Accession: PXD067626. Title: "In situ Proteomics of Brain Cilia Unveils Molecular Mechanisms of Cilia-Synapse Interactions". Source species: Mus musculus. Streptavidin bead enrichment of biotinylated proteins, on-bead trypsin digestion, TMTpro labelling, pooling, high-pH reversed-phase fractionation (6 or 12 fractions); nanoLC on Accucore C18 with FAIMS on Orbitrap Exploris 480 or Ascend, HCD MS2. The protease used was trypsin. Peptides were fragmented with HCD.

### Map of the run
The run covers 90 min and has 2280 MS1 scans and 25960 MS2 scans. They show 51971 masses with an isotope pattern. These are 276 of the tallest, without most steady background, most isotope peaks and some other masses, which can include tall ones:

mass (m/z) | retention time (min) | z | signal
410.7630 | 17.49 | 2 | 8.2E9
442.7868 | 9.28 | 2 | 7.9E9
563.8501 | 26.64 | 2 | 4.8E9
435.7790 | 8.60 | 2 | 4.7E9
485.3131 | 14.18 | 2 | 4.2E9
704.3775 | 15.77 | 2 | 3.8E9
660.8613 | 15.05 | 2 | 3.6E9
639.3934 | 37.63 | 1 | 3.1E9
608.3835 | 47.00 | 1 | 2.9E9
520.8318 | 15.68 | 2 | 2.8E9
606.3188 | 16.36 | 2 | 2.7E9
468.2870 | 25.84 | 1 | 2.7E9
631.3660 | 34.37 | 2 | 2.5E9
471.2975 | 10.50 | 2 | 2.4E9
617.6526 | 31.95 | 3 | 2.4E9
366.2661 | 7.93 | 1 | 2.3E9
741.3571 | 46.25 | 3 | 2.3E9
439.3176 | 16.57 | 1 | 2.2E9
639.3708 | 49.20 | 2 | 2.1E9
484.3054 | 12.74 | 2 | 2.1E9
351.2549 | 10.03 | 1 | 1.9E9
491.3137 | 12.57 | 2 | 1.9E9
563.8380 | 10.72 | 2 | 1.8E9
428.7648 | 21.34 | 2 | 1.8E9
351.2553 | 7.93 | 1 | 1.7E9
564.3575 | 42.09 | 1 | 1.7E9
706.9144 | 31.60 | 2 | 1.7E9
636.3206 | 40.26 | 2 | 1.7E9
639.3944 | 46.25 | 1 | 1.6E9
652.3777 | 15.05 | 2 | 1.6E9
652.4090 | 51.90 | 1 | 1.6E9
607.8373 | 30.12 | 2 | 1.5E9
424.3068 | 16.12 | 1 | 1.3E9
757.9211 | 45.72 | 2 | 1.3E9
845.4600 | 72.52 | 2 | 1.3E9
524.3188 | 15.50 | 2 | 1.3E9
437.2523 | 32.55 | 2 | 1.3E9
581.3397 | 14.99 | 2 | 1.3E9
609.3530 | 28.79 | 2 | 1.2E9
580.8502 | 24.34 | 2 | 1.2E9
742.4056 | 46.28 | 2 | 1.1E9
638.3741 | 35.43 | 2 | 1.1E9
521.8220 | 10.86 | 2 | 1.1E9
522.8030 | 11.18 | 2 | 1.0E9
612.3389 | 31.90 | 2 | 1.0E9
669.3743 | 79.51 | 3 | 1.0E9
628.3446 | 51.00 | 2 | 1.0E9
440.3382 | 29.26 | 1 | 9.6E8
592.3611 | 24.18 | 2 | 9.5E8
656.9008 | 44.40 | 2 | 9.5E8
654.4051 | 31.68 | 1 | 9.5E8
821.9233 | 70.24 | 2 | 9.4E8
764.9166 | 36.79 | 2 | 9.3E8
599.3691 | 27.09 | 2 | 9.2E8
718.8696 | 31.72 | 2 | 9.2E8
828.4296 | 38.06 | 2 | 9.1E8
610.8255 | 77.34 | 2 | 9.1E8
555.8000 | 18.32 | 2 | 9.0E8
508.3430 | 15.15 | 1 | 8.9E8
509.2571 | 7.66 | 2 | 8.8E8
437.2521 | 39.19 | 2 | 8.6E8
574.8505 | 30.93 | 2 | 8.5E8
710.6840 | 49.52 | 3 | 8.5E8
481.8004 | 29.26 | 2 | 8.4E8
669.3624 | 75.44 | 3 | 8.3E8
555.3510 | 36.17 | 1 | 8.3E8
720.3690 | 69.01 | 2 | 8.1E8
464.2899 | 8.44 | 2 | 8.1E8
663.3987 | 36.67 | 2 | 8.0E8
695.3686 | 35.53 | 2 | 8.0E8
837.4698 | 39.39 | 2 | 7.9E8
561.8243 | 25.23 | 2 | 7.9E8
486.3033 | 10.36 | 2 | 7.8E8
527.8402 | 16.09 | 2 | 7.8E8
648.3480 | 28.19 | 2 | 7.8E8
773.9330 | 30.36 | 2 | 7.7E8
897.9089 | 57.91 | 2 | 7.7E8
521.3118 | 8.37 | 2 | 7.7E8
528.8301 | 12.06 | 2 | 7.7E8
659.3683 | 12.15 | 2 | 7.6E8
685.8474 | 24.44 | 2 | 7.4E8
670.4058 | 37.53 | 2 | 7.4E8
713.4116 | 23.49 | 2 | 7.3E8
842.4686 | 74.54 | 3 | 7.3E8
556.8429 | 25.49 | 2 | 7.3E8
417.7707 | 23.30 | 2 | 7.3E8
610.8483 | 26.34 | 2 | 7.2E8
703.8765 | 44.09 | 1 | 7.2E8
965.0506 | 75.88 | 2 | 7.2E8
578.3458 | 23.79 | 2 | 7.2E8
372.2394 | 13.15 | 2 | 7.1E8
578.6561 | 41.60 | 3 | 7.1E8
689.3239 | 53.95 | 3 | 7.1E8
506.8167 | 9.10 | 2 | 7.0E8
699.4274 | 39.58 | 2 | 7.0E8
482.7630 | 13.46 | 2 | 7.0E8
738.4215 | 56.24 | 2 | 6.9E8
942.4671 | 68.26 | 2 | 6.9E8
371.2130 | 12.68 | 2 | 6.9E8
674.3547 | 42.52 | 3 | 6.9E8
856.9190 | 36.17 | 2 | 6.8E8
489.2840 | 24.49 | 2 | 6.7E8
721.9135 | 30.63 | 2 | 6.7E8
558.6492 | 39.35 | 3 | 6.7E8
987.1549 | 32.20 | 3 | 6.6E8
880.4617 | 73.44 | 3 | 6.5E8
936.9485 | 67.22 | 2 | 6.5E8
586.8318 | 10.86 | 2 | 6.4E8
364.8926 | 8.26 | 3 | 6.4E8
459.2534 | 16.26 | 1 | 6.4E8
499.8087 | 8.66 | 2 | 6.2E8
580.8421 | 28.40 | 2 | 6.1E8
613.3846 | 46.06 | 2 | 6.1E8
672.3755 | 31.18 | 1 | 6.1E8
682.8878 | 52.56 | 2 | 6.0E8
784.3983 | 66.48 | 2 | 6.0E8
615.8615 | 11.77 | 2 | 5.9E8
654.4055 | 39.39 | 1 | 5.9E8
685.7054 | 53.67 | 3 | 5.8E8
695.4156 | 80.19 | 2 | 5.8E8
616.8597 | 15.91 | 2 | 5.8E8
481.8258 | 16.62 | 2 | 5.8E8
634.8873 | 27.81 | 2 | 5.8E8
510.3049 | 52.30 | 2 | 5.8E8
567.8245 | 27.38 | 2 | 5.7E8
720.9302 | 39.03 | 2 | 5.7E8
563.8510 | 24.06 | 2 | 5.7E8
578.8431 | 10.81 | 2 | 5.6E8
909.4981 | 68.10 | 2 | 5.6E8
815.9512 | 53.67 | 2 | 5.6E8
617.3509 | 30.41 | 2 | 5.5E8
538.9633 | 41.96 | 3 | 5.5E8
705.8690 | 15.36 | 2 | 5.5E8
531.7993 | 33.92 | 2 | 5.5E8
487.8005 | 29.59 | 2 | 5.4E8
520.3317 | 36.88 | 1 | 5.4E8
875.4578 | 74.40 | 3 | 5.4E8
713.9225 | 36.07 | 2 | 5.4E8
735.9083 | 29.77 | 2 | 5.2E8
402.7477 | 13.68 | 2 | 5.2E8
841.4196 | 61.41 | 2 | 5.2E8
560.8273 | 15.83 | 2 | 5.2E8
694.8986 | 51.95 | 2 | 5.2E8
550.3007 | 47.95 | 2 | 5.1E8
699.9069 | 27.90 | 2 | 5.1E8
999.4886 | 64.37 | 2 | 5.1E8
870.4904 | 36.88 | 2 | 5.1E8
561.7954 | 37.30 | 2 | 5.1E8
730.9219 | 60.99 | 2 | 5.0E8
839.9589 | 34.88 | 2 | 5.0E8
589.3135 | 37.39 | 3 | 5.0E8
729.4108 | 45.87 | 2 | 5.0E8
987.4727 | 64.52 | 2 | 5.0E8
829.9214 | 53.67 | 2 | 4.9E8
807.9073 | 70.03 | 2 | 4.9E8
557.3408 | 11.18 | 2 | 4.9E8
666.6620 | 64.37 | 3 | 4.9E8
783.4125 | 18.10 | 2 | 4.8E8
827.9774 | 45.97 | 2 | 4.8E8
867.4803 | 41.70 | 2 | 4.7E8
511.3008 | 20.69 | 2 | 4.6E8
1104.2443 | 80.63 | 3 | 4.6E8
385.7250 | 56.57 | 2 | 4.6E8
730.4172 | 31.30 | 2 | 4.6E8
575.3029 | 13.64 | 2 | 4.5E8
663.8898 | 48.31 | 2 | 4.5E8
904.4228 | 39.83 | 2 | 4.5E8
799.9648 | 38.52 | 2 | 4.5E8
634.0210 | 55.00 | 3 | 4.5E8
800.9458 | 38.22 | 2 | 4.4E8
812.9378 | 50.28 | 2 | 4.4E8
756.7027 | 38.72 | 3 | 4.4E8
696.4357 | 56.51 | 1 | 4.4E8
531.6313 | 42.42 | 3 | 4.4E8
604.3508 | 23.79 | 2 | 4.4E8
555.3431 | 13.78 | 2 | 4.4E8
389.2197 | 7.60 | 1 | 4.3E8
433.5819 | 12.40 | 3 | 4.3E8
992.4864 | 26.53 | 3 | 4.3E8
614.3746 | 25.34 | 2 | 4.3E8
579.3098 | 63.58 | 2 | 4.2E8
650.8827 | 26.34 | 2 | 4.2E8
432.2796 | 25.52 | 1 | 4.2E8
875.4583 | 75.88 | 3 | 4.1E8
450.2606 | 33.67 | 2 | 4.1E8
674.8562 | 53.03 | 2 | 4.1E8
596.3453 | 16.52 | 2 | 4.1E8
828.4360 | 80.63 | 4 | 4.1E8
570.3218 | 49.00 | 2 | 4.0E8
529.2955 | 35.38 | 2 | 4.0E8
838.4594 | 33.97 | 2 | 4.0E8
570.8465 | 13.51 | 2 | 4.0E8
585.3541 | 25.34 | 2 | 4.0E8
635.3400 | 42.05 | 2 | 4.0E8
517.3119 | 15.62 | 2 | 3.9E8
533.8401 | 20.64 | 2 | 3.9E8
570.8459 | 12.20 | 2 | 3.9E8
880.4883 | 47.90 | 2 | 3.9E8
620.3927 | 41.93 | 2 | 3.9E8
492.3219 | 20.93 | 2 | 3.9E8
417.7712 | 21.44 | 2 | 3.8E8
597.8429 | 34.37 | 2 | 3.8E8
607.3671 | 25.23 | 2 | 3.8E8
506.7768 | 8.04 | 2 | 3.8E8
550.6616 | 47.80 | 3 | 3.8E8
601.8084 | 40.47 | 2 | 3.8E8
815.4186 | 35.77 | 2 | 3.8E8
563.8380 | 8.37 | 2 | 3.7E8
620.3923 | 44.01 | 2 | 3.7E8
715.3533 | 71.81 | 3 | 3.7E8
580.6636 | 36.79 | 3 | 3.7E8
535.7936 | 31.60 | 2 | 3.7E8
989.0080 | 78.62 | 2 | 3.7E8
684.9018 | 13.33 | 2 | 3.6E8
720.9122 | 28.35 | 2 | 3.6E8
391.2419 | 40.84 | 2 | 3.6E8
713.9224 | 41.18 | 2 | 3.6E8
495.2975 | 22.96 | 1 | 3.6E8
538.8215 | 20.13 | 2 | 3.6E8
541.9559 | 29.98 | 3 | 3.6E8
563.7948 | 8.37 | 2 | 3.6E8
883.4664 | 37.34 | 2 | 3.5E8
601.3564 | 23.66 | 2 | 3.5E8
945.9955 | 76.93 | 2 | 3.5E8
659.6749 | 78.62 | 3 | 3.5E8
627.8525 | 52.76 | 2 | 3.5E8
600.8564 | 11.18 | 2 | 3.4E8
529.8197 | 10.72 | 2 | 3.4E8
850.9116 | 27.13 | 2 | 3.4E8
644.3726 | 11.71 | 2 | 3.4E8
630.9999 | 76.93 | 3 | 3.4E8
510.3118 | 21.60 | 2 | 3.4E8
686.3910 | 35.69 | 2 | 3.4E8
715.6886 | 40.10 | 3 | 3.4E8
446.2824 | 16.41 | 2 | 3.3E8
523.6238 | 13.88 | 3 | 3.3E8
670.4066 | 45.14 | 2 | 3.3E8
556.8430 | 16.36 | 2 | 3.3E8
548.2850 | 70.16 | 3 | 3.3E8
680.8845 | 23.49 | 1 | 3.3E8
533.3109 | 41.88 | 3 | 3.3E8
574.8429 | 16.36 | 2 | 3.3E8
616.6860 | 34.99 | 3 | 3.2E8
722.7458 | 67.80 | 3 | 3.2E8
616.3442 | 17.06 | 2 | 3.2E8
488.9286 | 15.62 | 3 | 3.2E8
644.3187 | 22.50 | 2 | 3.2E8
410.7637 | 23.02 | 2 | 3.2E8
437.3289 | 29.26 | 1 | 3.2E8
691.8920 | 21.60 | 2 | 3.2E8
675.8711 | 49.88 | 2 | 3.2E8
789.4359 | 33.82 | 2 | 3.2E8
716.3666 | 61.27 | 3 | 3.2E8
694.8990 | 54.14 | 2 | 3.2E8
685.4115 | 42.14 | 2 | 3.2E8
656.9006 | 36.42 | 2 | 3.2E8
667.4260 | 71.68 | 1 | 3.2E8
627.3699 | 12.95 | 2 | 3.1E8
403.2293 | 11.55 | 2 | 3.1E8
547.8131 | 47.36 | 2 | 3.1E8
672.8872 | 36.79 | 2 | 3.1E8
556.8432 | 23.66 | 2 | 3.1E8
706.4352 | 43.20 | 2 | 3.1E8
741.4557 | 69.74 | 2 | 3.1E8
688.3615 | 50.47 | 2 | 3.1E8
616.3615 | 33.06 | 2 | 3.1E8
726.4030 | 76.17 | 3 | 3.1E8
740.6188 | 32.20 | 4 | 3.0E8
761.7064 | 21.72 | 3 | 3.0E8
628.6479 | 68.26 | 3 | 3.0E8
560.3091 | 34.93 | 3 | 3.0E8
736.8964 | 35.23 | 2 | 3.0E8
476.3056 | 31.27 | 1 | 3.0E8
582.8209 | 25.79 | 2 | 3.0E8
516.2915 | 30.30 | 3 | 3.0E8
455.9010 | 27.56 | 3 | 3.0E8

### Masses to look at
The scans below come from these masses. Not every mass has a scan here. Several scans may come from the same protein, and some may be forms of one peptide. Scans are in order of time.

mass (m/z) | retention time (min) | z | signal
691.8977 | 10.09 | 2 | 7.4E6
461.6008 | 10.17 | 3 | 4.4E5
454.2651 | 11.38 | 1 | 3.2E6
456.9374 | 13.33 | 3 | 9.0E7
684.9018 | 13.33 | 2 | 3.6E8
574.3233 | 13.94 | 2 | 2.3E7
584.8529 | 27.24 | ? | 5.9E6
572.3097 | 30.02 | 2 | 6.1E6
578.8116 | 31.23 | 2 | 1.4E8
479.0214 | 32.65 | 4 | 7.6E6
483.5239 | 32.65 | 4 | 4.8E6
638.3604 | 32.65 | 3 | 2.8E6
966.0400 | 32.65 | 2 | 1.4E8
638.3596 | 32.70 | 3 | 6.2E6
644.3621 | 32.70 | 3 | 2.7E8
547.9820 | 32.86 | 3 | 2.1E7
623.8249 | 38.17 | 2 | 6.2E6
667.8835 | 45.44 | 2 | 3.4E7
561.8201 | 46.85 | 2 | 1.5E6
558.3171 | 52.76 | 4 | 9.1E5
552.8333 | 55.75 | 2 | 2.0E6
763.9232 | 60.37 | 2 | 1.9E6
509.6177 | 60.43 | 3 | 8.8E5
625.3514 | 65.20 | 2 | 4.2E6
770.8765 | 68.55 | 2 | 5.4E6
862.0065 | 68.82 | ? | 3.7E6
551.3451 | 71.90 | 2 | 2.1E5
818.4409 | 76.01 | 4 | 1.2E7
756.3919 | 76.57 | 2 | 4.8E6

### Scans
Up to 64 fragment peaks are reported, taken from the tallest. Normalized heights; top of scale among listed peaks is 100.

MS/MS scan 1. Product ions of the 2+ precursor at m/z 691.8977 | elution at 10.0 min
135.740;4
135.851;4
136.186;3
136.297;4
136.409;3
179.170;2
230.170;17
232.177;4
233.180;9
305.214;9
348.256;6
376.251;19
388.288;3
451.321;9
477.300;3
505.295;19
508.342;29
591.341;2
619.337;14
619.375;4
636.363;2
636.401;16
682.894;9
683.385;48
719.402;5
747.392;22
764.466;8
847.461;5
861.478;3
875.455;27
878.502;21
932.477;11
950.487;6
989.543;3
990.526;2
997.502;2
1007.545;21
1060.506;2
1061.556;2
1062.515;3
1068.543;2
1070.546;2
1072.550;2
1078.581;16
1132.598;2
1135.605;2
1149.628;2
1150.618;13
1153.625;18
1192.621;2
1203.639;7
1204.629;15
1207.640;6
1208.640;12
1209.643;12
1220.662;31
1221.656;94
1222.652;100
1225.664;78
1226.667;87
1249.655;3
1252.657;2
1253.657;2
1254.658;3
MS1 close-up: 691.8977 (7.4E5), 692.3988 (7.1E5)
Call: [+304.2071]-AENQQGK[+304.2071]
Confidence in the match: 99%
Alternative assignments: nothing close
Protein: Neural cell adhesion molecule 1 (Ncam1, P13595)
Peak identities: {"cleaved tag": 305.214, "a1": 348.256, "b1": 376.251, "y1": 451.321, "a2": 477.300, "b2": 505.295, "y2": 508.342, "a3": 591.341, "b3": 619.337, "y3-NH3": 619.375, "y3": 636.401, "prec-H2O++": 682.894, "prec-NH3++": 683.385, "a4": 719.402, "b4": 747.392, "y4": 764.466, "a5": 847.461, "y5-NH3": 861.478, "b5": 875.455, "y5": 878.502, "b6": 932.477, "y6-H2O": 989.543, "y6-NH3": 990.526, "y6": 1007.545}

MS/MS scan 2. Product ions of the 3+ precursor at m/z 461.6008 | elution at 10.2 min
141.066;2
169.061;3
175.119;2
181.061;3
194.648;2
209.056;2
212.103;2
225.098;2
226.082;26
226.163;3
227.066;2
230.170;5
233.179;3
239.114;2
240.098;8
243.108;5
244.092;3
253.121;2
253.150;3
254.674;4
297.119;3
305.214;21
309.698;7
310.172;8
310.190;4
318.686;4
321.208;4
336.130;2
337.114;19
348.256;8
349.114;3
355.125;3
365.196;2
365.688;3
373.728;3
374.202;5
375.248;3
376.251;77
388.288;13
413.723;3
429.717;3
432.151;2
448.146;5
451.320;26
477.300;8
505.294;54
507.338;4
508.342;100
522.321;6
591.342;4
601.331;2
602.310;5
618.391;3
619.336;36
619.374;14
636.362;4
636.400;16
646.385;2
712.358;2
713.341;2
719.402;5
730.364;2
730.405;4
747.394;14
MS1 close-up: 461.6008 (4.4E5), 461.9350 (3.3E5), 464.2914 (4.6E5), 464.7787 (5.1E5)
The same neutral mass as scan 1, in a different charge state and at about the same time. Recurring here: that scan's b1, b2, b3, b4, y1, y2 and y3.
Call: [+304.2071]-AENQQGK[+304.2071]
Confidence in the match: 99%
Alternative assignments: nothing close
Protein: Neural cell adhesion molecule 1 (Ncam1, P13595)
Peak identities: {"internal EN-H2O": 226.082, "y1++": 226.163, "internal NQ": 243.108, "internal EN": 244.092, "y2++": 254.674, "cleaved tag": 305.214, "y3-NH3++": 310.190, "a1": 348.256, "b1": 376.251, "y1": 451.320, "a2": 477.300, "b2": 505.294, "y2": 508.342, "a3": 591.342, "b3-H2O": 601.331, "b3-NH3": 602.310, "y3-H2O": 618.391, "b3": 619.336, "y3-NH3": 619.374, "y3": 636.400, "a4": 719.402, "b4-NH3": 730.364, "b4": 747.394}

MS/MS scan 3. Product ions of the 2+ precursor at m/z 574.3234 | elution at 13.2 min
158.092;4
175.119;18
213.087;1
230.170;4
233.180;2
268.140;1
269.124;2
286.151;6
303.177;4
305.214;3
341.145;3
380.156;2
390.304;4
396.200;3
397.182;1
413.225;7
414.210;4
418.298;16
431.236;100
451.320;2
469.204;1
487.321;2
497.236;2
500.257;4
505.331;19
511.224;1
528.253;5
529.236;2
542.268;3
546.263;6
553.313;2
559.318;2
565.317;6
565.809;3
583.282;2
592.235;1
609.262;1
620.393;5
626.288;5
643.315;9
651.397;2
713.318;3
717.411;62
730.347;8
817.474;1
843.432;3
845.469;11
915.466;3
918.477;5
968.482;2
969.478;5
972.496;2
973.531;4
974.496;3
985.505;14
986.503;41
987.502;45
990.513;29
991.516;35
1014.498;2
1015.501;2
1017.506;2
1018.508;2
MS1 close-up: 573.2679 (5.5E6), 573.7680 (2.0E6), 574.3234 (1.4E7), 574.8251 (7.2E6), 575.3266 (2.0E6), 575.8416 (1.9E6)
Call: [+304.2071]-LSPN[+0.9840]QQR
Confidence in the match: 99%
Alternative assignments: nothing close
Protein: Neural cell adhesion molecule 1 (Ncam1, P13595)
Peak identities: {"y1-NH3": 158.092, "y1": 175.119, "internal PN[+0.9840]": 213.087, "y2-NH3": 286.151, "y2": 303.177, "cleaved tag": 305.214, "internal PN[+0.9840]Q": 341.145, "a1": 390.304, "y3-H2O": 413.225, "y3-NH3": 414.210, "b1": 418.298, "y3": 431.236, "internal PN[+0.9840]QQ": 469.204, "b2-H2O": 487.321, "b2": 505.331, "y4-H2O": 528.253, "y4-NH3": 529.236, "y4": 546.263, "prec-H2O++": 565.317, "prec-NH3++": 565.809, "y5-NH3": 626.288, "y5": 643.315, "y6-NH3": 713.318, "b4": 717.411, "y6": 730.347, "a5": 817.474, "b5": 845.469, "b6": 973.531}

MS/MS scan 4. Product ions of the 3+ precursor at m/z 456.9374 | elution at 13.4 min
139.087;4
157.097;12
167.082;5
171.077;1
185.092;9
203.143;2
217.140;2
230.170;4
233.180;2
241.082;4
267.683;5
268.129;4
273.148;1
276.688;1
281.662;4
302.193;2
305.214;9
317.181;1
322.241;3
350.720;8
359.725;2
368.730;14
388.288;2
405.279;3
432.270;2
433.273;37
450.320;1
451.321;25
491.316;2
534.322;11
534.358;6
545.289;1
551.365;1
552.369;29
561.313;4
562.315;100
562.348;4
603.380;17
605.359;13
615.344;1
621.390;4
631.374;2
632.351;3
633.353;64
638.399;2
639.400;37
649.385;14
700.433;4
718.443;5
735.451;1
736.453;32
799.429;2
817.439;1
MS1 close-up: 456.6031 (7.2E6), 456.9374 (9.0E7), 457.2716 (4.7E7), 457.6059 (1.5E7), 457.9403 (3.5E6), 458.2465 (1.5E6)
Call: [+304.2071]-QEAPSTK[+304.2071]
Confidence in the match: 99%
Alternative assignments: nothing close
Protein: Neural cell adhesion molecule 1 (Ncam1, P13595)
Peak identities: {"internal PS-CO": 157.097, "internal PS-H2O": 167.082, "internal PS": 185.092, "y2-H2O++": 267.683, "y2++": 276.688, "cleaved tag": 305.214, "y4-H2O++": 359.725, "y4++": 368.730, "a1": 405.279, "b1": 433.273, "y1": 451.321, "a2": 534.322, "y2-H2O": 534.358, "b2-NH3": 545.289, "y2": 552.369, "b2": 562.315, "a3": 605.359, "b3-H2O": 615.344, "y3-H2O": 621.390, "b3": 633.353, "y3": 639.400, "y4-H2O": 718.443, "y4": 736.453, "b5-H2O": 799.429, "b5": 817.439}

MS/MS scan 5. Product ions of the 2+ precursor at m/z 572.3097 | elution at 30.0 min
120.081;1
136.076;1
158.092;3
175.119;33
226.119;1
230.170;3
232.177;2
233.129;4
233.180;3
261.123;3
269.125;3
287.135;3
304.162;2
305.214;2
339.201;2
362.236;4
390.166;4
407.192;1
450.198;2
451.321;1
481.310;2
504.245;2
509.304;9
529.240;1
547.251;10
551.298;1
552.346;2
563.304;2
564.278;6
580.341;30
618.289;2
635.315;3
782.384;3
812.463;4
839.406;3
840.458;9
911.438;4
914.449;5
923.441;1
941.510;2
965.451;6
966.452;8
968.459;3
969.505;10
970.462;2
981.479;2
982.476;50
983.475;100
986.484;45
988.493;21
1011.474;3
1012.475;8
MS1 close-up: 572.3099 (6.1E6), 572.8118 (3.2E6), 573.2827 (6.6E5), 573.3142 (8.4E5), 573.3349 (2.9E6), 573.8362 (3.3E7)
Call: [+304.2071]-GFAPYER
Confidence in the match: 98%
Alternative assignments: nothing close
Protein: Large ribosomal subunit protein eL36 (Rpl36, P47964)
Peak identities: {"imm(F)": 120.081, "imm(Y)": 136.076, "y1-NH3": 158.092, "y1": 175.119, "y2-NH3": 287.135, "y2": 304.162, "cleaved tag": 305.214, "b1": 362.236, "internal PYE": 390.166, "y3-NH3": 450.198, "a2": 481.310, "b2": 509.304, "y4-NH3": 547.251, "a3": 552.346, "prec-H2O++": 563.304, "y4": 564.278, "b3": 580.341, "y5-NH3": 618.289, "y5": 635.315, "y6": 782.384, "a5": 812.463, "b5": 840.458, "a6": 941.510, "b6": 969.505}

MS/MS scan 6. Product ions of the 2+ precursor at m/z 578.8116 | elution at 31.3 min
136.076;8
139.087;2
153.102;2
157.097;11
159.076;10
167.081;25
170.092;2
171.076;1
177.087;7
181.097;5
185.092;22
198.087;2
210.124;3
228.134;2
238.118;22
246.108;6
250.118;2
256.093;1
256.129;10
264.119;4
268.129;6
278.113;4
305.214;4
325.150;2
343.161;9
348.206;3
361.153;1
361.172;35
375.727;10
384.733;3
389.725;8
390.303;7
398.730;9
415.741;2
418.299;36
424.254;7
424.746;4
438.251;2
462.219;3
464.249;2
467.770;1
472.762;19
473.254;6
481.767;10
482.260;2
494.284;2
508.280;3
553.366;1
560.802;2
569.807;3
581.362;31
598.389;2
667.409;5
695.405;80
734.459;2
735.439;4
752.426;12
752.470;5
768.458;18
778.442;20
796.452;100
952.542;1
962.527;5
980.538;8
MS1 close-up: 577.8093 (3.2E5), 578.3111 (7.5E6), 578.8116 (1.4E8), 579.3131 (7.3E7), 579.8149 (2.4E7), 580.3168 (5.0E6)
Call: [+304.2071]-IYNTPSAS
Confidence in the match: 99%
Alternative assignments: nothing close
Protein: Neural cell adhesion molecule 1 (Ncam1, P13595)
Peak identities: {"imm(Y)": 136.076, "internal PS-CO": 157.097, "y2-H2O": 159.076, "internal PS-H2O": 167.081, "y2": 177.087, "internal PS": 185.092, "internal PSA-H2O": 238.118, "y3-H2O": 246.108, "internal YN-CO": 250.118, "internal PSA": 256.129, "y3": 264.119, "internal YN": 278.113, "cleaved tag": 305.214, "y4-H2O": 343.161, "y4": 361.172, "a1": 390.303, "b1": 418.299, "y5": 462.219, "a2": 553.366, "prec-H2O++": 569.807, "b2": 581.362, "a3": 667.409, "b3": 695.405, "a4": 768.458, "b4-H2O": 778.442, "b4": 796.452, "a6": 952.542, "b6-H2O": 962.527, "b6": 980.538}

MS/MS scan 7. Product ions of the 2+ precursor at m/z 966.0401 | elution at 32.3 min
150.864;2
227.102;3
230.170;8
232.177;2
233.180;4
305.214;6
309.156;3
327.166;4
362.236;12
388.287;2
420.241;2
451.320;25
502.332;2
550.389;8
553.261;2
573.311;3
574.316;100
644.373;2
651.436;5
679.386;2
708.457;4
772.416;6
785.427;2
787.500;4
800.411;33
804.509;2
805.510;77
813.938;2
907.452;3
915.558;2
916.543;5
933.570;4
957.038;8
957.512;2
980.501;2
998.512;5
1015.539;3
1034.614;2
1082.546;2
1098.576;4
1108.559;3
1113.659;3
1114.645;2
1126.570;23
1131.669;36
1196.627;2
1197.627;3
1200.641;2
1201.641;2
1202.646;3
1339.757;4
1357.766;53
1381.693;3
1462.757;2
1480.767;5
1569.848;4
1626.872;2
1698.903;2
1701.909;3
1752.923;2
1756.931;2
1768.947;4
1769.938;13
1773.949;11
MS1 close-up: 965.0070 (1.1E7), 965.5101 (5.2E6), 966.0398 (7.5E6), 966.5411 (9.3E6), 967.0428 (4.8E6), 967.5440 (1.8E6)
Call: [+304.2071]-GPDPEPTQPGTVK[+304.2071]
Confidence in the match: 99%
Alternative assignments: nothing close
Protein: Neural cell adhesion molecule 1 (Ncam1, P13595)
Peak identities: {"internal PE": 227.102, "cleaved tag": 305.214, "internal PTQ-H2O": 309.156, "internal PTQ": 327.166, "b1": 362.236, "y1": 451.320, "y2": 550.389, "internal PEPTQ": 553.261, "b3": 574.316, "y3": 651.436, "y10++": 679.386, "y4": 708.457, "a5": 772.416, "y12++": 785.427, "y5-H2O": 787.500, "b5": 800.411, "y5": 805.510, "y6-H2O": 915.558, "y6-NH3": 916.543, "y6": 933.570, "prec-H2O++": 957.038, "b7-H2O": 980.501, "b7": 998.512, "y7": 1034.614, "a8": 1098.576, "b8-H2O": 1108.559, "y8-H2O": 1113.659, "y8-NH3": 1114.645, "b8": 1126.570, "y8": 1131.669, "y10-H2O": 1339.757, "y10": 1357.766, "b11": 1381.693, "b12-H2O": 1462.757, "b12": 1480.767, "y12": 1569.848}

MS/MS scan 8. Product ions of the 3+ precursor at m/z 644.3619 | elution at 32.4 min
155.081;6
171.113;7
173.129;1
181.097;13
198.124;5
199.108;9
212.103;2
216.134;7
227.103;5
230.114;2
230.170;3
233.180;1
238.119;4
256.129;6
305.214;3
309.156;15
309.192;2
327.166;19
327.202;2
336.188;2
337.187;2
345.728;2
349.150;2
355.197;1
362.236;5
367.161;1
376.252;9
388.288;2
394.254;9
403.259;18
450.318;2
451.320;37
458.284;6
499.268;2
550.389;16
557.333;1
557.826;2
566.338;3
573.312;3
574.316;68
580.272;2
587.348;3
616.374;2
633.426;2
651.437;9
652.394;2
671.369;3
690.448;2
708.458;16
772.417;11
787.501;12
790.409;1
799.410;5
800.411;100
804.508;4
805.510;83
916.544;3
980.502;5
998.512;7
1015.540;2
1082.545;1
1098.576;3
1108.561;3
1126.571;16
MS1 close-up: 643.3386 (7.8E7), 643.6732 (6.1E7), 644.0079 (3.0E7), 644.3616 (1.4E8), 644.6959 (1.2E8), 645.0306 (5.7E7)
The same neutral mass as scan 7, at another charge and at about the same time. Recurring here: that scan's b5, b7, b8, y1, y2, y3, y4 and y5.
Call: [+304.2071]-GPDPEPTQPGTVK[+304.2071]
Confidence in the match: 99%
Alternative assignments: nothing close
Protein: Neural cell adhesion molecule 1 (Ncam1, P13595)
Peak identities: {"internal PG": 155.081, "internal PT-CO": 171.113, "internal PT-H2O": 181.097, "internal PT": 199.108, "internal TQ-H2O": 212.103, "internal PE": 227.103, "internal TQ": 230.114, "internal PGT-H2O": 238.119, "internal PGT": 256.129, "cleaved tag": 305.214, "internal PTQ-H2O": 309.156, "internal PTQ": 327.166, "y4-H2O++": 345.728, "internal PGTV": 355.197, "b1": 362.236, "y5-H2O++": 394.254, "y5++": 403.259, "y1": 451.320, "y6-H2O++": 458.284, "y2": 550.389, "y8-H2O++": 557.333, "y8-NH3++": 557.826, "y8++": 566.338, "b3": 574.316, "y3-H2O": 633.426, "y3": 651.437, "b4": 671.369, "y4-H2O": 690.448, "y4": 708.458, "a5": 772.417, "y5-H2O": 787.501, "b5": 800.411, "y5": 805.510, "y6-NH3": 916.544, "b7-H2O": 980.502, "b7": 998.512, "a8": 1098.576, "b8-H2O": 1108.561, "b8": 1126.571}

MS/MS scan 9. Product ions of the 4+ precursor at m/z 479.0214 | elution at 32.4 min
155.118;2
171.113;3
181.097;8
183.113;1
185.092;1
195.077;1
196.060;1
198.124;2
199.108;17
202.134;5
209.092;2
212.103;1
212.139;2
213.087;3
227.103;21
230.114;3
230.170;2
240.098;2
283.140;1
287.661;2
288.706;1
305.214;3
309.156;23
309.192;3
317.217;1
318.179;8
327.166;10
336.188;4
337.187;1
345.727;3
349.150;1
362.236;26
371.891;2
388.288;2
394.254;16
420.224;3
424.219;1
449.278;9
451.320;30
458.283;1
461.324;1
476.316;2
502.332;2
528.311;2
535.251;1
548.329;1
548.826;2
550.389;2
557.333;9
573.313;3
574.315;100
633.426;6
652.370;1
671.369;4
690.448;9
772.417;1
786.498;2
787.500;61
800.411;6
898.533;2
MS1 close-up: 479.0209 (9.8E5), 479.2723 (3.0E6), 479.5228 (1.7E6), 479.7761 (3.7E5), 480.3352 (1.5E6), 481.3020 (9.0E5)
Compared with scan 8, the neutral mass is about 18.01 Da lighter. The peaks in common include that scan's b1, b3, b4, b5, y1 and y2. Shifted by that mass, divided by the ion's charge: scan 8's y3 to 633.426, y4 to 690.448, y5 to 787.500, y5++ to 394.254, y8++ to 557.333.
Call: [+304.2071]-GPDPEPTQPGT[-18.0106]VK[+304.2071]
Confidence in the match: 90%
Alternative assignments: nothing close
Protein: Neural cell adhesion molecule 1 (Ncam1, P13595)
Peak identities: {"internal T[-18.0106]V-CO": 155.118, "internal PT-CO": 171.113, "internal PT-H2O": 181.097, "internal T[-18.0106]V": 183.113, "internal PD-CO": 185.092, "internal PT": 199.108, "internal PE-H2O": 209.092, "internal TQ-H2O": 212.103, "internal PD": 213.087, "internal PE": 227.103, "internal TQ": 230.114, "internal QPG": 283.140, "cleaved tag": 305.214, "internal PTQ-H2O": 309.156, "y3++": 317.217, "internal PTQ": 327.166, "internal PGT[-18.0106]V": 337.187, "y4++": 345.727, "b1": 362.236, "y5++": 394.254, "internal PTQP": 424.219, "y6-H2O++": 449.278, "y1": 451.320, "y6++": 458.283, "y8-H2O++": 548.329, "y8-NH3++": 548.826, "y2": 550.389, "y8++": 557.333, "b3": 574.315, "y3": 633.426, "b4": 671.369, "y4": 690.448, "a5": 772.417, "y5": 787.500, "b5": 800.411, "y6-NH3": 898.533}

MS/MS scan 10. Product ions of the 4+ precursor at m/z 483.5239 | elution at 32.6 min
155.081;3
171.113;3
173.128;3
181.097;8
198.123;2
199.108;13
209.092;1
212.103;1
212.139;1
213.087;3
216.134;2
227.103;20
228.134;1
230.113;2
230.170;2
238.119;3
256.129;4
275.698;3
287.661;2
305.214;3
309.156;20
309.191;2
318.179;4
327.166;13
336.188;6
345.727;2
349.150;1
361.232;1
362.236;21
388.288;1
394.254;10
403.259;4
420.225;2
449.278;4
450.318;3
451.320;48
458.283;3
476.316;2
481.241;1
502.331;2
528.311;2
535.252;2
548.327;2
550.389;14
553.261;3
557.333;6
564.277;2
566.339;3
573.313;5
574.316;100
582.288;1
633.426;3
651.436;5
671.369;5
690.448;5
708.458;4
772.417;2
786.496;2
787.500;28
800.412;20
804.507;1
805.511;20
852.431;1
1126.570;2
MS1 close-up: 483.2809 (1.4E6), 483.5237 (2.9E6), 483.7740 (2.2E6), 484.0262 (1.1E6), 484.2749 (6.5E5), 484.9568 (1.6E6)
Same neutral mass as scan 7, in a different charge state and at about the same time. The peaks in common include that scan's b3, b5, b8, y1, y2, y3, y4 and y5.
Call: [+304.2071]-GPDPEPTQPGTVK[+304.2071]
Confidence in the match: 99%
Alternative assignments: nothing close
Protein: Neural cell adhesion molecule 1 (Ncam1, P13595)
Peak identities: {"internal PG": 155.081, "internal PT-CO": 171.113, "internal PT-H2O": 181.097, "internal PT": 199.108, "internal PE-H2O": 209.092, "internal TQ-H2O": 212.103, "internal PD": 213.087, "internal PE": 227.103, "internal TQ": 230.113, "internal PGT-H2O": 238.119, "internal PGT": 256.129, "y2++": 275.698, "cleaved tag": 305.214, "internal PTQ-H2O": 309.156, "internal PTQ": 327.166, "y4-H2O++": 345.727, "b1": 362.236, "y5-H2O++": 394.254, "y5++": 403.259, "y1": 451.320, "y6-H2O++": 458.283, "internal PTQPG": 481.241, "y2": 550.389, "internal PEPTQ": 553.261, "y8-H2O++": 557.333, "y8++": 566.339, "b3": 574.316, "internal PTQPGT": 582.288, "y3-H2O": 633.426, "y3": 651.436, "b4": 671.369, "y4-H2O": 690.448, "y4": 708.458, "a5": 772.417, "y5-H2O": 787.500, "b5": 800.412, "y5": 805.511, "b8": 1126.570}

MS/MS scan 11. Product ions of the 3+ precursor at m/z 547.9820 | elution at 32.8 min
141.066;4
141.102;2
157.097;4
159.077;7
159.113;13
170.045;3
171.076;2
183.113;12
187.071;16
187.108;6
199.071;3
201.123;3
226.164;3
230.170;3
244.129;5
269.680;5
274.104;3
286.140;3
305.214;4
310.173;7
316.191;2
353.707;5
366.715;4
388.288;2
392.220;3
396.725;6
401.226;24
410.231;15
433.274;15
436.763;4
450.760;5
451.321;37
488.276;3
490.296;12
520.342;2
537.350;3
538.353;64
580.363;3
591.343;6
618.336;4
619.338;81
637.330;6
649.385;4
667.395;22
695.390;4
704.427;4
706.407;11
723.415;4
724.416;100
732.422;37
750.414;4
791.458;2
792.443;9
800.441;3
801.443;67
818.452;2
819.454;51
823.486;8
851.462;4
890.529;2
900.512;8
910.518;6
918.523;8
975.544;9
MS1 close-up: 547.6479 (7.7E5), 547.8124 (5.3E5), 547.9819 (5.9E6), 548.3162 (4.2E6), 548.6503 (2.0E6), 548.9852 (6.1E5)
Call: [+304.2071]-QGEISVGESK[+304.2071]
Confidence in the match: 99%
Alternative assignments: nothing close
Protein: Neural cell adhesion molecule 1 (Ncam1, P13595)
Peak identities: {"internal VG": 157.097, "internal GE-CO": 159.077, "internal SV-CO": 159.113, "internal IS-H2O": 183.113, "internal GE": 187.071, "internal SV": 187.108, "internal IS": 201.123, "y1++": 226.164, "internal SVG": 244.129, "y2++": 269.680, "internal GES": 274.104, "internal VGE": 286.140, "cleaved tag": 305.214, "y4-H2O++": 353.707, "b1": 433.274, "y1": 451.321, "b2": 490.296, "y2-H2O": 520.342, "y2": 538.353, "a3": 591.343, "b3": 619.338, "y3-H2O": 649.385, "y3": 667.395, "a4": 704.427, "y4-H2O": 706.407, "y4": 724.416, "b4": 732.422, "a5": 791.458, "b5-H2O": 801.443, "b5": 819.454, "y5": 823.486, "a6": 890.529, "b6-H2O": 900.512, "y6": 910.518, "b6": 918.523, "b7": 975.544}

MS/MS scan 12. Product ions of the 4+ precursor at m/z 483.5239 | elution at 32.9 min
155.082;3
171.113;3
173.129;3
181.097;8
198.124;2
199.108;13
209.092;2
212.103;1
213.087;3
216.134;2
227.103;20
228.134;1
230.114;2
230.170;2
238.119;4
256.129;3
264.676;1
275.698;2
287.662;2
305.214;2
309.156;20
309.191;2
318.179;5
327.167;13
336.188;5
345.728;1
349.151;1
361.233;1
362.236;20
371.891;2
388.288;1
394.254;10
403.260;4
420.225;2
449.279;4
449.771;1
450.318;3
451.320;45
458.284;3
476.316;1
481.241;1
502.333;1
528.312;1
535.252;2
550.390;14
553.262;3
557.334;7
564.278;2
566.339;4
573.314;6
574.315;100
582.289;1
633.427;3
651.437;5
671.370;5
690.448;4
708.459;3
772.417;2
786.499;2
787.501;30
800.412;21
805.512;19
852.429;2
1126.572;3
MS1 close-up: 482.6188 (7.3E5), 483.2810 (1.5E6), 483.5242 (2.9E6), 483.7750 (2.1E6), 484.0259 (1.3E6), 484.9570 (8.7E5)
Same precursor as scan 10 and at about the same time. Recurring here: that scan's y1, y2, y2++, y3, y4, y5, y5++ and y8++.
Call: [+304.2071]-GPDPEPTQPGTVK[+304.2071]
Confidence in the match: 99%
Alternative assignments: nothing close
Protein: Neural cell adhesion molecule 1 (Ncam1, P13595)
Peak identities: {"internal PG": 155.082, "internal PT-CO": 171.113, "internal PT-H2O": 181.097, "internal PT": 199.108, "internal PE-H2O": 209.092, "internal TQ-H2O": 212.103, "internal PD": 213.087, "internal PE": 227.103, "internal TQ": 230.114, "internal PGT-H2O": 238.119, "internal PGT": 256.129, "y2++": 275.698, "cleaved tag": 305.214, "internal PTQ-H2O": 309.156, "internal PTQ": 327.167, "y4-H2O++": 345.728, "b1": 362.236, "y5-H2O++": 394.254, "y5++": 403.260, "y1": 451.320, "y6-H2O++": 458.284, "internal PTQPG": 481.241, "y2": 550.390, "internal PEPTQ": 553.262, "y8-H2O++": 557.334, "y8++": 566.339, "b3": 574.315, "internal PTQPGT": 582.289, "y3-H2O": 633.427, "y3": 651.437, "b4": 671.370, "y4-H2O": 690.448, "y4": 708.459, "a5": 772.417, "y5-H2O": 787.501, "b5": 800.412, "y5": 805.512, "b8": 1126.572}

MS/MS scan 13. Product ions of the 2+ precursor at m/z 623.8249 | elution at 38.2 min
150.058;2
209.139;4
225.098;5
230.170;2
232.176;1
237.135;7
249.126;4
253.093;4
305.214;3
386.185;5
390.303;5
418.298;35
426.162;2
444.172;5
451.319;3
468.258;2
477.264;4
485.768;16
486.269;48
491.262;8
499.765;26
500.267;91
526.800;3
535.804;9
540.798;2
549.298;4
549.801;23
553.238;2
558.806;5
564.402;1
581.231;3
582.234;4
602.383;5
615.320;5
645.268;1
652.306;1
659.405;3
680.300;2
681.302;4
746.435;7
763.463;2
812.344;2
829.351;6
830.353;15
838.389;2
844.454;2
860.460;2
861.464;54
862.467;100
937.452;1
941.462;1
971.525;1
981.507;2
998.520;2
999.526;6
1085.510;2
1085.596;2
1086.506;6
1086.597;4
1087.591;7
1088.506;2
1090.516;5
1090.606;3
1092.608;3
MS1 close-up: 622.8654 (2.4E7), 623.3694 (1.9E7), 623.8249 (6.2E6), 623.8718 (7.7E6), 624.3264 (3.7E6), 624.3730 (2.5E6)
Call: [+304.2071]-LPSGSDHVM
Confidence in the match: 99%
Alternative assignments: nothing close
Protein: Neural cell adhesion molecule 1 (Ncam1, P13595)
Peak identities: {"y1": 150.058, "y2": 249.126, "cleaved tag": 305.214, "y3": 386.185, "a1": 390.303, "b1": 418.298, "internal PSGSD": 444.172, "b7++": 499.765, "b8++": 549.298, "internal PSGSDH": 581.231, "b3": 602.383, "y6": 645.268, "b4": 659.405, "b5": 746.435, "y8": 829.351, "b6": 861.464, "b7": 998.520}

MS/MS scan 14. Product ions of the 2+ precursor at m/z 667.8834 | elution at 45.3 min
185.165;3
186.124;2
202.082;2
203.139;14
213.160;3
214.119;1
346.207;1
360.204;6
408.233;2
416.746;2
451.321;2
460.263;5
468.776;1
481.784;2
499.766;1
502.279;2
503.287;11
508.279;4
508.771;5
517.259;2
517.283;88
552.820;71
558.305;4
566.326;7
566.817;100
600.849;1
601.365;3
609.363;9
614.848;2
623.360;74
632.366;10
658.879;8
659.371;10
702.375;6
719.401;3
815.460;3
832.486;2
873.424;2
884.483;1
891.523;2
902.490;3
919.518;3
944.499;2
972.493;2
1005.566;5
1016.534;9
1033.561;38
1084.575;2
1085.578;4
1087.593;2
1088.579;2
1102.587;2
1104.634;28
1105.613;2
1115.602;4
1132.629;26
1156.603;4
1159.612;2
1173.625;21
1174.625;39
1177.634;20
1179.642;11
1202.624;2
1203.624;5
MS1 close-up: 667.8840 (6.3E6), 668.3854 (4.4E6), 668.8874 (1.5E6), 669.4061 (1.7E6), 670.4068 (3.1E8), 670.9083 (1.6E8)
Call: [+304.2071]-REELSNVLA
Confidence in the match: 99%
Alternative assignments: nothing close
Protein: Large ribosomal subunit protein eL36 (Rpl36, P47964)
Peak identities: {"internal VL-CO": 185.165, "internal NV-CO": 186.124, "internal SN": 202.082, "y2": 203.139, "internal VL": 213.160, "internal NV": 214.119, "b4-NH3++": 408.233, "b4++": 416.746, "b5++": 460.263, "y5": 503.287, "b6-H2O++": 508.279, "b6-NH3++": 508.771, "b6++": 517.283, "b7-NH3++": 558.305, "b7++": 566.817, "b8-NH3++": 614.848, "b8++": 623.360, "prec-H2O++": 658.879, "prec-NH3++": 659.371, "b3-NH3": 702.375, "b3": 719.401, "b4-NH3": 815.460, "b4": 832.486, "a5": 891.523, "b5-NH3": 902.490, "b5": 919.518, "a6": 1005.566, "b6-NH3": 1016.534, "b6": 1033.561, "a7": 1104.634, "b7-NH3": 1115.602, "b7": 1132.629}

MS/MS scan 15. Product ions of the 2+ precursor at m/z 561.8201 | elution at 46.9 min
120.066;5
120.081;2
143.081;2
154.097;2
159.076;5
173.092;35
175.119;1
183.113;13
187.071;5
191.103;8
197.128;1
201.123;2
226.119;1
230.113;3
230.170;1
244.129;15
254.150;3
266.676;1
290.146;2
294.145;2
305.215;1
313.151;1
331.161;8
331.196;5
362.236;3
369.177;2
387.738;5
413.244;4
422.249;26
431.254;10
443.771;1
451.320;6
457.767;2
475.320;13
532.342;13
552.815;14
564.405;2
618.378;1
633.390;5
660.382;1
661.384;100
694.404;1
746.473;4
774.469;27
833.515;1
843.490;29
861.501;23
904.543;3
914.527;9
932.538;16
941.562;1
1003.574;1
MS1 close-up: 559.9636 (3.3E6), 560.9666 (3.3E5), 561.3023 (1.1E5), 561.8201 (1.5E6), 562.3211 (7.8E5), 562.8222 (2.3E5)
Call: [+304.2071]-GLGEISAAT
Confidence in the match: 99%
Alternative assignments: nothing close
Protein: Neural cell adhesion molecule 1 (Ncam1, P13595)
Peak identities: {"y1": 120.066, "internal AA": 143.081, "internal SA": 159.076, "y2-H2O": 173.092, "internal IS-H2O": 183.113, "internal GE": 187.071, "y2": 191.103, "internal IS": 201.123, "internal SAA": 230.113, "y3-H2O": 244.129, "cleaved tag": 305.215, "y4-H2O": 331.161, "b1": 362.236, "b2": 475.320, "b3": 532.342, "prec-H2O++": 552.815, "a4": 633.390, "b4": 661.384, "a5": 746.473, "b5": 774.469, "b6-H2O": 843.490, "b6": 861.501, "a7": 904.543, "b7-H2O": 914.527, "b7": 932.538, "b8": 1003.574}

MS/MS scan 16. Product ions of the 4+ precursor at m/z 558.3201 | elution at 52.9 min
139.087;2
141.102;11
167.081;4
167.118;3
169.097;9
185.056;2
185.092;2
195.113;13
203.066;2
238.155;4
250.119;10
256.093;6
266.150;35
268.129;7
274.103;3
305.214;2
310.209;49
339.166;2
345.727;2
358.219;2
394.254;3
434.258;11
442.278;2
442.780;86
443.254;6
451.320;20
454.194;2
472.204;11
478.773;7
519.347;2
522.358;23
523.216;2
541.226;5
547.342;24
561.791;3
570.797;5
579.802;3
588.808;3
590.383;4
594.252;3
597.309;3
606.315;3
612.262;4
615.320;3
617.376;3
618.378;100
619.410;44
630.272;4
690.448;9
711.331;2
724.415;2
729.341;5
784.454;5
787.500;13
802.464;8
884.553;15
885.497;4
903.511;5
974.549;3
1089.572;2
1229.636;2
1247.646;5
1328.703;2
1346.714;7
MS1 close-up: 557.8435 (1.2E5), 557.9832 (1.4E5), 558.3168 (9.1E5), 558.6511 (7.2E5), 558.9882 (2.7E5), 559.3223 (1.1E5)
Call: [+304.2071]-ELAPSTADSAVPPAPAK[+304.2071]
Confidence in the match: 99%
Alternative assignments: nothing close
Protein: a variant or close relative of Neural cell adhesion molecule 1 (Ncam1, P13595)
Peak identities: {"internal AP-CO": 141.102, "internal PS-H2O": 167.081, "internal PP-CO": 167.118, "internal AP": 169.097, "internal DS-H2O": 185.056, "internal PS": 185.092, "internal PP": 195.113, "internal DS": 203.066, "internal ADS-H2O": 256.093, "internal PPA": 266.150, "internal ADS": 274.103, "cleaved tag": 305.214, "y3++": 310.209, "y4++": 345.727, "y5++": 394.254, "b1": 434.258, "y6++": 442.780, "y1": 451.320, "internal PSTAD": 472.204, "a2": 519.347, "y2": 522.358, "b2": 547.342, "a3": 590.383, "b3": 618.378, "y3": 619.410, "y4": 690.448, "b5-H2O": 784.454, "y5": 787.500, "b5": 802.464, "y6": 884.553, "b6-H2O": 885.497, "b6": 903.511, "b7": 974.549, "b8": 1089.572, "b10-H2O": 1229.636, "b10": 1247.646, "b11-H2O": 1328.703, "b11": 1346.714}

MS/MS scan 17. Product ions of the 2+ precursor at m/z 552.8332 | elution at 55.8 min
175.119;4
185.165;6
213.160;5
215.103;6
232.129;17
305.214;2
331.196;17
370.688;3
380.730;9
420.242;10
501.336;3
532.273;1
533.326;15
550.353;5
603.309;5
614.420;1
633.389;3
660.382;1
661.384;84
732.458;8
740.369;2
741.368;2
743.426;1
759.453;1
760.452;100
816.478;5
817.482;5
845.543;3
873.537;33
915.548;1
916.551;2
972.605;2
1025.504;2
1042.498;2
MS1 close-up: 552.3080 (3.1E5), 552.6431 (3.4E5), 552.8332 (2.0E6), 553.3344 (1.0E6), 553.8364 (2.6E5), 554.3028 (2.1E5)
Call: [+304.2071]-DIQVIVN
Confidence in the match: 99%
Alternative assignments: nothing close
Protein: Neural cell adhesion molecule 1 (Ncam1, P13595)
Peak identities: {"internal VI-CO": 185.165, "internal VI": 213.160, "y2-NH3": 215.103, "y2": 232.129, "cleaved tag": 305.214, "b1": 420.242, "b2": 533.326, "a3": 633.389, "b3": 661.384, "a4": 732.458, "b4-NH3": 743.426, "b4": 760.452, "a5": 845.543, "b5": 873.537, "b6": 972.605}

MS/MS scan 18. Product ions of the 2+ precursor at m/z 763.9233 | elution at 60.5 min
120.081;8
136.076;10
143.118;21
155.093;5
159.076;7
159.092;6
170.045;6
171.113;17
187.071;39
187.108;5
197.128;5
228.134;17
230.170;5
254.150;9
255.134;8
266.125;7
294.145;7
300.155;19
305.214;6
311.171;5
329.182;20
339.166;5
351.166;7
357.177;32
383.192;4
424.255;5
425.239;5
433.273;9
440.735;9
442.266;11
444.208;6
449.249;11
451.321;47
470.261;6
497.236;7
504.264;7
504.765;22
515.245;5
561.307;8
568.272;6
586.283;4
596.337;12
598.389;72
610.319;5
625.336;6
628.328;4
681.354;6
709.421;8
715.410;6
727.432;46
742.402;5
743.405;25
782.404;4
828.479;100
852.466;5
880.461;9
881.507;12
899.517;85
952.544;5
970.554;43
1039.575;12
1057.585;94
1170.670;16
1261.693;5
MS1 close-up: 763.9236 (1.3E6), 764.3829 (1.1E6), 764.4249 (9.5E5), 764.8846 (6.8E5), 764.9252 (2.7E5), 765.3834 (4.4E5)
Call: GLGEISAATEFK[+304.2071]
Confidence in the match: 99%
Alternative assignments: nothing close
Protein: Neural cell adhesion molecule 1 (Ncam1, P13595)
Peak identities: {"imm(F)": 120.081, "a2": 143.118, "internal SA": 159.076, "b2": 171.113, "internal GE": 187.071, "b3": 228.134, "internal LGE": 300.155, "cleaved tag": 305.214, "a4": 329.182, "b4-H2O": 339.166, "b4": 357.177, "a5": 442.266, "y1": 451.321, "b5": 470.261, "y2": 598.389, "b7-H2O": 610.319, "b7": 628.328, "b8-H2O": 681.354, "y3-H2O": 709.421, "y3": 727.432, "b9-H2O": 782.404, "y4": 828.479, "y5-H2O": 881.507, "y5": 899.517, "y6-H2O": 952.544, "y6": 970.554, "y7-H2O": 1039.575, "y7": 1057.585, "y8": 1170.670}

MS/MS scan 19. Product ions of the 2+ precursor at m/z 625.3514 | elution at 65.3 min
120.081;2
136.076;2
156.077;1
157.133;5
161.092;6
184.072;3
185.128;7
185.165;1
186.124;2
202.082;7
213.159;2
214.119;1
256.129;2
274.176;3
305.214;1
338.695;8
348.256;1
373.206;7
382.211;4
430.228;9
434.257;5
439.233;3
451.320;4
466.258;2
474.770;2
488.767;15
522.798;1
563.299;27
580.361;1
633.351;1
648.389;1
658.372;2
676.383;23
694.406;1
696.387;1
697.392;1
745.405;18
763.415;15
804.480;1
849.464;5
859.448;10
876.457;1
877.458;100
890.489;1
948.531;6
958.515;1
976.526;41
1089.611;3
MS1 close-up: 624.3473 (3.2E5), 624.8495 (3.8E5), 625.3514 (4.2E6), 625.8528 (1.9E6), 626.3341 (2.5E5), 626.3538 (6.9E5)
Call: [+304.2071]-EELSNVLAA
Confidence in the match: 99%
Alternative assignments: nothing close
Protein: Large ribosomal subunit protein eL36 (Rpl36, P47964)
Peak identities: {"internal LA-CO": 157.133, "y2": 161.092, "internal SN-H2O": 184.072, "internal LA": 185.128, "internal VL-CO": 185.165, "internal NV-CO": 186.124, "internal SN": 202.082, "internal VL": 213.159, "internal NV": 214.119, "y3": 274.176, "cleaved tag": 305.214, "b1": 434.257, "b2": 563.299, "a3": 648.389, "b3-H2O": 658.372, "b3": 676.383, "b4-H2O": 745.405, "b4": 763.415, "a5": 849.464, "b5-H2O": 859.448, "b5": 877.458, "a6": 948.531, "b6-H2O": 958.515, "b6": 976.526, "b7": 1089.611}

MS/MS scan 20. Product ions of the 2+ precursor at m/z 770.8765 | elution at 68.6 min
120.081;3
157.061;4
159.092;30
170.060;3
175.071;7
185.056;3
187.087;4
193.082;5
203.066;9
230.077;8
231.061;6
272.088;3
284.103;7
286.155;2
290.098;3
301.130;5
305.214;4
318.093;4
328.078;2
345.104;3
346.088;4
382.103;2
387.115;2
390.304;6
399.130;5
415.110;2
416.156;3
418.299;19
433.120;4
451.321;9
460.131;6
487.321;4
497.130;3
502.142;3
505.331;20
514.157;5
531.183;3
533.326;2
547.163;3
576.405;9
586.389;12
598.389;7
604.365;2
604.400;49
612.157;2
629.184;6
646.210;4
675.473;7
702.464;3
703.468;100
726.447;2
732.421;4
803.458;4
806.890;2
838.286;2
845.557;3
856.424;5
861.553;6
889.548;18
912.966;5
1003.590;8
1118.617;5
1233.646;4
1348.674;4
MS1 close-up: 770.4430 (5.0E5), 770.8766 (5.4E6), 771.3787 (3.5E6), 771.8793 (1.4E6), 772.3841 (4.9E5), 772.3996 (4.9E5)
Call: [+304.2071]-ISVVWNDDDSS
Confidence in the match: 99%
Alternative assignments: nothing close
Protein: Neural cell adhesion molecule 1 (Ncam1, P13595)
Peak identities: {"imm(W)": 159.092, "y2-H2O": 175.071, "internal DS-H2O": 185.056, "y2": 193.082, "internal DS": 203.066, "internal ND": 230.077, "internal DD": 231.061, "internal VW": 286.155, "y3-H2O": 290.098, "internal WN": 301.130, "cleaved tag": 305.214, "internal DDS": 318.093, "internal NDD": 345.104, "internal DDD": 346.088, "a1": 390.304, "internal WND": 416.156, "b1": 418.299, "internal DDDS": 433.120, "internal NDDD": 460.131, "b2-H2O": 487.321, "b2": 505.331, "internal WNDD": 531.183, "a3": 576.405, "b3-H2O": 586.389, "b3": 604.400, "a4": 675.473, "b4": 703.468, "y7": 838.286, "a5": 861.553, "b5": 889.548, "b6": 1003.590, "b7": 1118.617, "b8": 1233.646, "b9": 1348.674}

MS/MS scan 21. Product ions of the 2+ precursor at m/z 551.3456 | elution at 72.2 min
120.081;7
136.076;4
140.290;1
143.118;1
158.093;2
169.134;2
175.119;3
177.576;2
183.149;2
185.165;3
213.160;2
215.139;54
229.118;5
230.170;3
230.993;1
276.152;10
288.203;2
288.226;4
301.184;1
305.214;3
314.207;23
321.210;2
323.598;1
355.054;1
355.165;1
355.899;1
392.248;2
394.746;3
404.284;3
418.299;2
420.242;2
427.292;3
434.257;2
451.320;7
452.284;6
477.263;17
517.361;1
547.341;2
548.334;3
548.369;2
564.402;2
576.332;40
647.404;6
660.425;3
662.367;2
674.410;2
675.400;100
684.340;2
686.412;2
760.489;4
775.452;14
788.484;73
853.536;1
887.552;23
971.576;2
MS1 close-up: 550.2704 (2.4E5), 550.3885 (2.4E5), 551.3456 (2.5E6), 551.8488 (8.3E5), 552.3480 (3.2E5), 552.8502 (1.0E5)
Call: [+304.2071]-GDVVLVVP
Confidence in the match: 98%
Alternative assignments: nothing close
Protein: Amphiphysin (Amph, Q7TQF7)
Peak identities: {"internal VL-CO": 185.165, "internal VL": 213.160, "y2": 215.139, "cleaved tag": 305.214, "y3": 314.207, "y4": 427.292, "b2": 477.263, "a3": 548.334, "b3": 576.332, "a4": 647.404, "b4": 675.400, "a5": 760.489, "b5": 788.484, "b6": 887.552}

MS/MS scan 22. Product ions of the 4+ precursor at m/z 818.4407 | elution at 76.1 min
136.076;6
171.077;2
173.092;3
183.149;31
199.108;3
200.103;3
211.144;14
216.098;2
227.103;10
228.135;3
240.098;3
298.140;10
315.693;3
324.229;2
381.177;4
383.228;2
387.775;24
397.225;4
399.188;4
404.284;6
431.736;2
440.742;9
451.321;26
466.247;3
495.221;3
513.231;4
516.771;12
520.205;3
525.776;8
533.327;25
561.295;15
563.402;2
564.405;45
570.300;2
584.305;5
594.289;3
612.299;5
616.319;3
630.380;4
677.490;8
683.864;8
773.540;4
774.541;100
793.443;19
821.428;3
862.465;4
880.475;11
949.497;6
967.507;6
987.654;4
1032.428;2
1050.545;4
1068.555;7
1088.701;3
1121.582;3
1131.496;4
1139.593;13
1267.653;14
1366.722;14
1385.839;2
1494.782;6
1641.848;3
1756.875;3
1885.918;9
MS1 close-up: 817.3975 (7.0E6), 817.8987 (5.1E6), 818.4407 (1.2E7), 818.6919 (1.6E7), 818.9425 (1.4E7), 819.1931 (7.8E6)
Call: [+304.2071]-VEPYSSTAQVQFDEPEATGGVPILK[+304.2071]
Confidence in the match: 99%
Alternative assignments: nothing close
Protein: Neural cell adhesion molecule 1 (Ncam1, P13595)
Peak identities: {"imm(Y)": 136.076, "internal TA": 173.092, "internal PI-CO": 183.149, "internal EP-CO": 199.108, "internal AQ": 200.103, "internal PI": 211.144, "internal TGG": 216.098, "internal EP": 227.103, "internal QV": 228.135, "internal PEA": 298.140, "internal PIL": 324.229, "y4++": 387.775, "internal PEAT": 399.188, "b1": 404.284, "y1": 451.321, "internal PEATGG": 513.231, "internal QFDE": 520.205, "b2": 533.327, "y2": 564.405, "b3": 630.380, "y3": 677.490, "y4": 774.541, "b4": 793.443, "b5-H2O": 862.465, "b5": 880.475, "b6-H2O": 949.497, "b6": 967.507, "y7": 987.654, "b7-H2O": 1050.545, "b7": 1068.555, "y8": 1088.701, "b8-H2O": 1121.582, "b8": 1139.593, "b9": 1267.653, "b10": 1366.722, "y11": 1385.839, "b11": 1494.782, "b12": 1641.848, "b13": 1756.875, "b14": 1885.918}

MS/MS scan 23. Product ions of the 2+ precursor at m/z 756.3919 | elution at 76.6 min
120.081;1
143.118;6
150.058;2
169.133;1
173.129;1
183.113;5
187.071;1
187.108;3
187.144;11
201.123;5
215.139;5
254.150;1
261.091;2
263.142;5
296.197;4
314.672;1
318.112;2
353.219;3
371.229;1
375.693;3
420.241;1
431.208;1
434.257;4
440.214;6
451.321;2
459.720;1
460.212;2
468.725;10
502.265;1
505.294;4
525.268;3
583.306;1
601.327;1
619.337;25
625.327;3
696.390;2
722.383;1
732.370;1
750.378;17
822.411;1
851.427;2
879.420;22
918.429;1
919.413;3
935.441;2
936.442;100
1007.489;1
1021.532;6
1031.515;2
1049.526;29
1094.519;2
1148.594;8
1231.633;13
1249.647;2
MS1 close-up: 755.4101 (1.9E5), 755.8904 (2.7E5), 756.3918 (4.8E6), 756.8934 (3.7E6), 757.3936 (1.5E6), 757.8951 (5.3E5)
Call: [+304.2071]-EANMEGIVTIM
Confidence in the match: 99%
Alternative assignments: nothing close
Protein: Neural cell adhesion molecule 1 (Ncam1, P13595)
Peak identities: {"y1": 150.058, "internal VT-CO": 173.129, "internal VT-H2O": 183.113, "internal EG": 187.071, "internal TI-CO": 187.144, "internal VT": 201.123, "internal TI": 215.139, "internal ME": 261.091, "y2": 263.142, "internal MEG": 318.112, "internal GIVT": 371.229, "b1": 434.257, "b2": 505.294, "b3-H2O": 601.327, "b3": 619.337, "a4": 722.383, "b4-H2O": 732.370, "b4": 750.378, "a5": 851.427, "b5": 879.420, "b6-H2O": 918.429, "b6-NH3": 919.413, "b6": 936.442, "y9": 1007.489, "a7": 1021.532, "b7-H2O": 1031.515, "b7": 1049.526, "b8": 1148.594, "b9-H2O": 1231.633, "b9": 1249.647}

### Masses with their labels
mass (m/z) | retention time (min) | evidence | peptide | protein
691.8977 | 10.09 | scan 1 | [+304.2071]-AENQQGK[+304.2071] | Ncam1
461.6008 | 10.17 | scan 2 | [+304.2071]-AENQQGK[+304.2071] | Ncam1
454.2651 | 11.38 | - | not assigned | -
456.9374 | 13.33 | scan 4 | [+304.2071]-QEAPSTK[+304.2071] | Ncam1
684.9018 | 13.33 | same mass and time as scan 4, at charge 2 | [+304.2071]-QEAPSTK[+304.2071] | Ncam1
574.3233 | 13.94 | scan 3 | [+304.2071]-LSPN[+0.9840]QQR | Ncam1
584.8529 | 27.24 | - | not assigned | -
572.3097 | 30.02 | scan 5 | [+304.2071]-GFAPYER | Rpl36
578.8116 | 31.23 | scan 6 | [+304.2071]-IYNTPSAS | Ncam1
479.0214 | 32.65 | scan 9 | [+304.2071]-GPDPEPTQPGT[-18.0106]VK[+304.2071] | Ncam1
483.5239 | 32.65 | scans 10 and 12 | [+304.2071]-GPDPEPTQPGTVK[+304.2071] | Ncam1
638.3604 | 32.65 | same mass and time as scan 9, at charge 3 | [+304.2071]-GPDPEPTQPGT[-18.0106]VK[+304.2071] | Ncam1
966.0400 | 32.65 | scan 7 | [+304.2071]-GPDPEPTQPGTVK[+304.2071] | Ncam1
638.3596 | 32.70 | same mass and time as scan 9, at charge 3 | [+304.2071]-GPDPEPTQPGT[-18.0106]VK[+304.2071] | Ncam1
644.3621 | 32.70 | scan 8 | [+304.2071]-GPDPEPTQPGTVK[+304.2071] | Ncam1
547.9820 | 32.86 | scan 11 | [+304.2071]-QGEISVGESK[+304.2071] | Ncam1
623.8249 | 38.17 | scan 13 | [+304.2071]-LPSGSDHVM | Ncam1
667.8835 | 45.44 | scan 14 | [+304.2071]-REELSNVLA | Rpl36
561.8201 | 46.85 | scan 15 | [+304.2071]-GLGEISAAT | Ncam1
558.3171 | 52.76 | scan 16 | [+304.2071]-ELAPSTADSAVPPAPAK[+304.2071] | a variant or close relative of Ncam1
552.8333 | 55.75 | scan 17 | [+304.2071]-DIQVIVN | Ncam1
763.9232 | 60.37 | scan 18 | GLGEISAATEFK[+304.2071] | Ncam1
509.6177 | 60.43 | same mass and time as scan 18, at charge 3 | GLGEISAATEFK[+304.2071] | Ncam1
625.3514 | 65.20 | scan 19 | [+304.2071]-EELSNVLAA | Rpl36
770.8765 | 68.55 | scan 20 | [+304.2071]-ISVVWNDDDSS | Ncam1
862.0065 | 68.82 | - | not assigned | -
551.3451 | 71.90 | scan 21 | [+304.2071]-GDVVLVVP | Amph
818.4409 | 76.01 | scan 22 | [+304.2071]-VEPYSSTAQVQFDEPEATGGVPILK[+304.2071] | Ncam1
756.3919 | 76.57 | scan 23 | [+304.2071]-EANMEGIVTIM | Ncam1

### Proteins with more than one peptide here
- Scans 1, 2, 3, 4, 6, 7, 8, 9, 10, 11, 12, 13, 15, 16, 17, 18, 20, 22 and 23: 14 peptides of Neural cell adhesion molecule 1 (Ncam1, P13595) or of its close relatives.
- Scans 5, 14 and 19: 3 peptides of Large ribosomal subunit protein eL36 (Rpl36, P47964). These scans cover residues 49-55 and 87-96 of its 105 residues.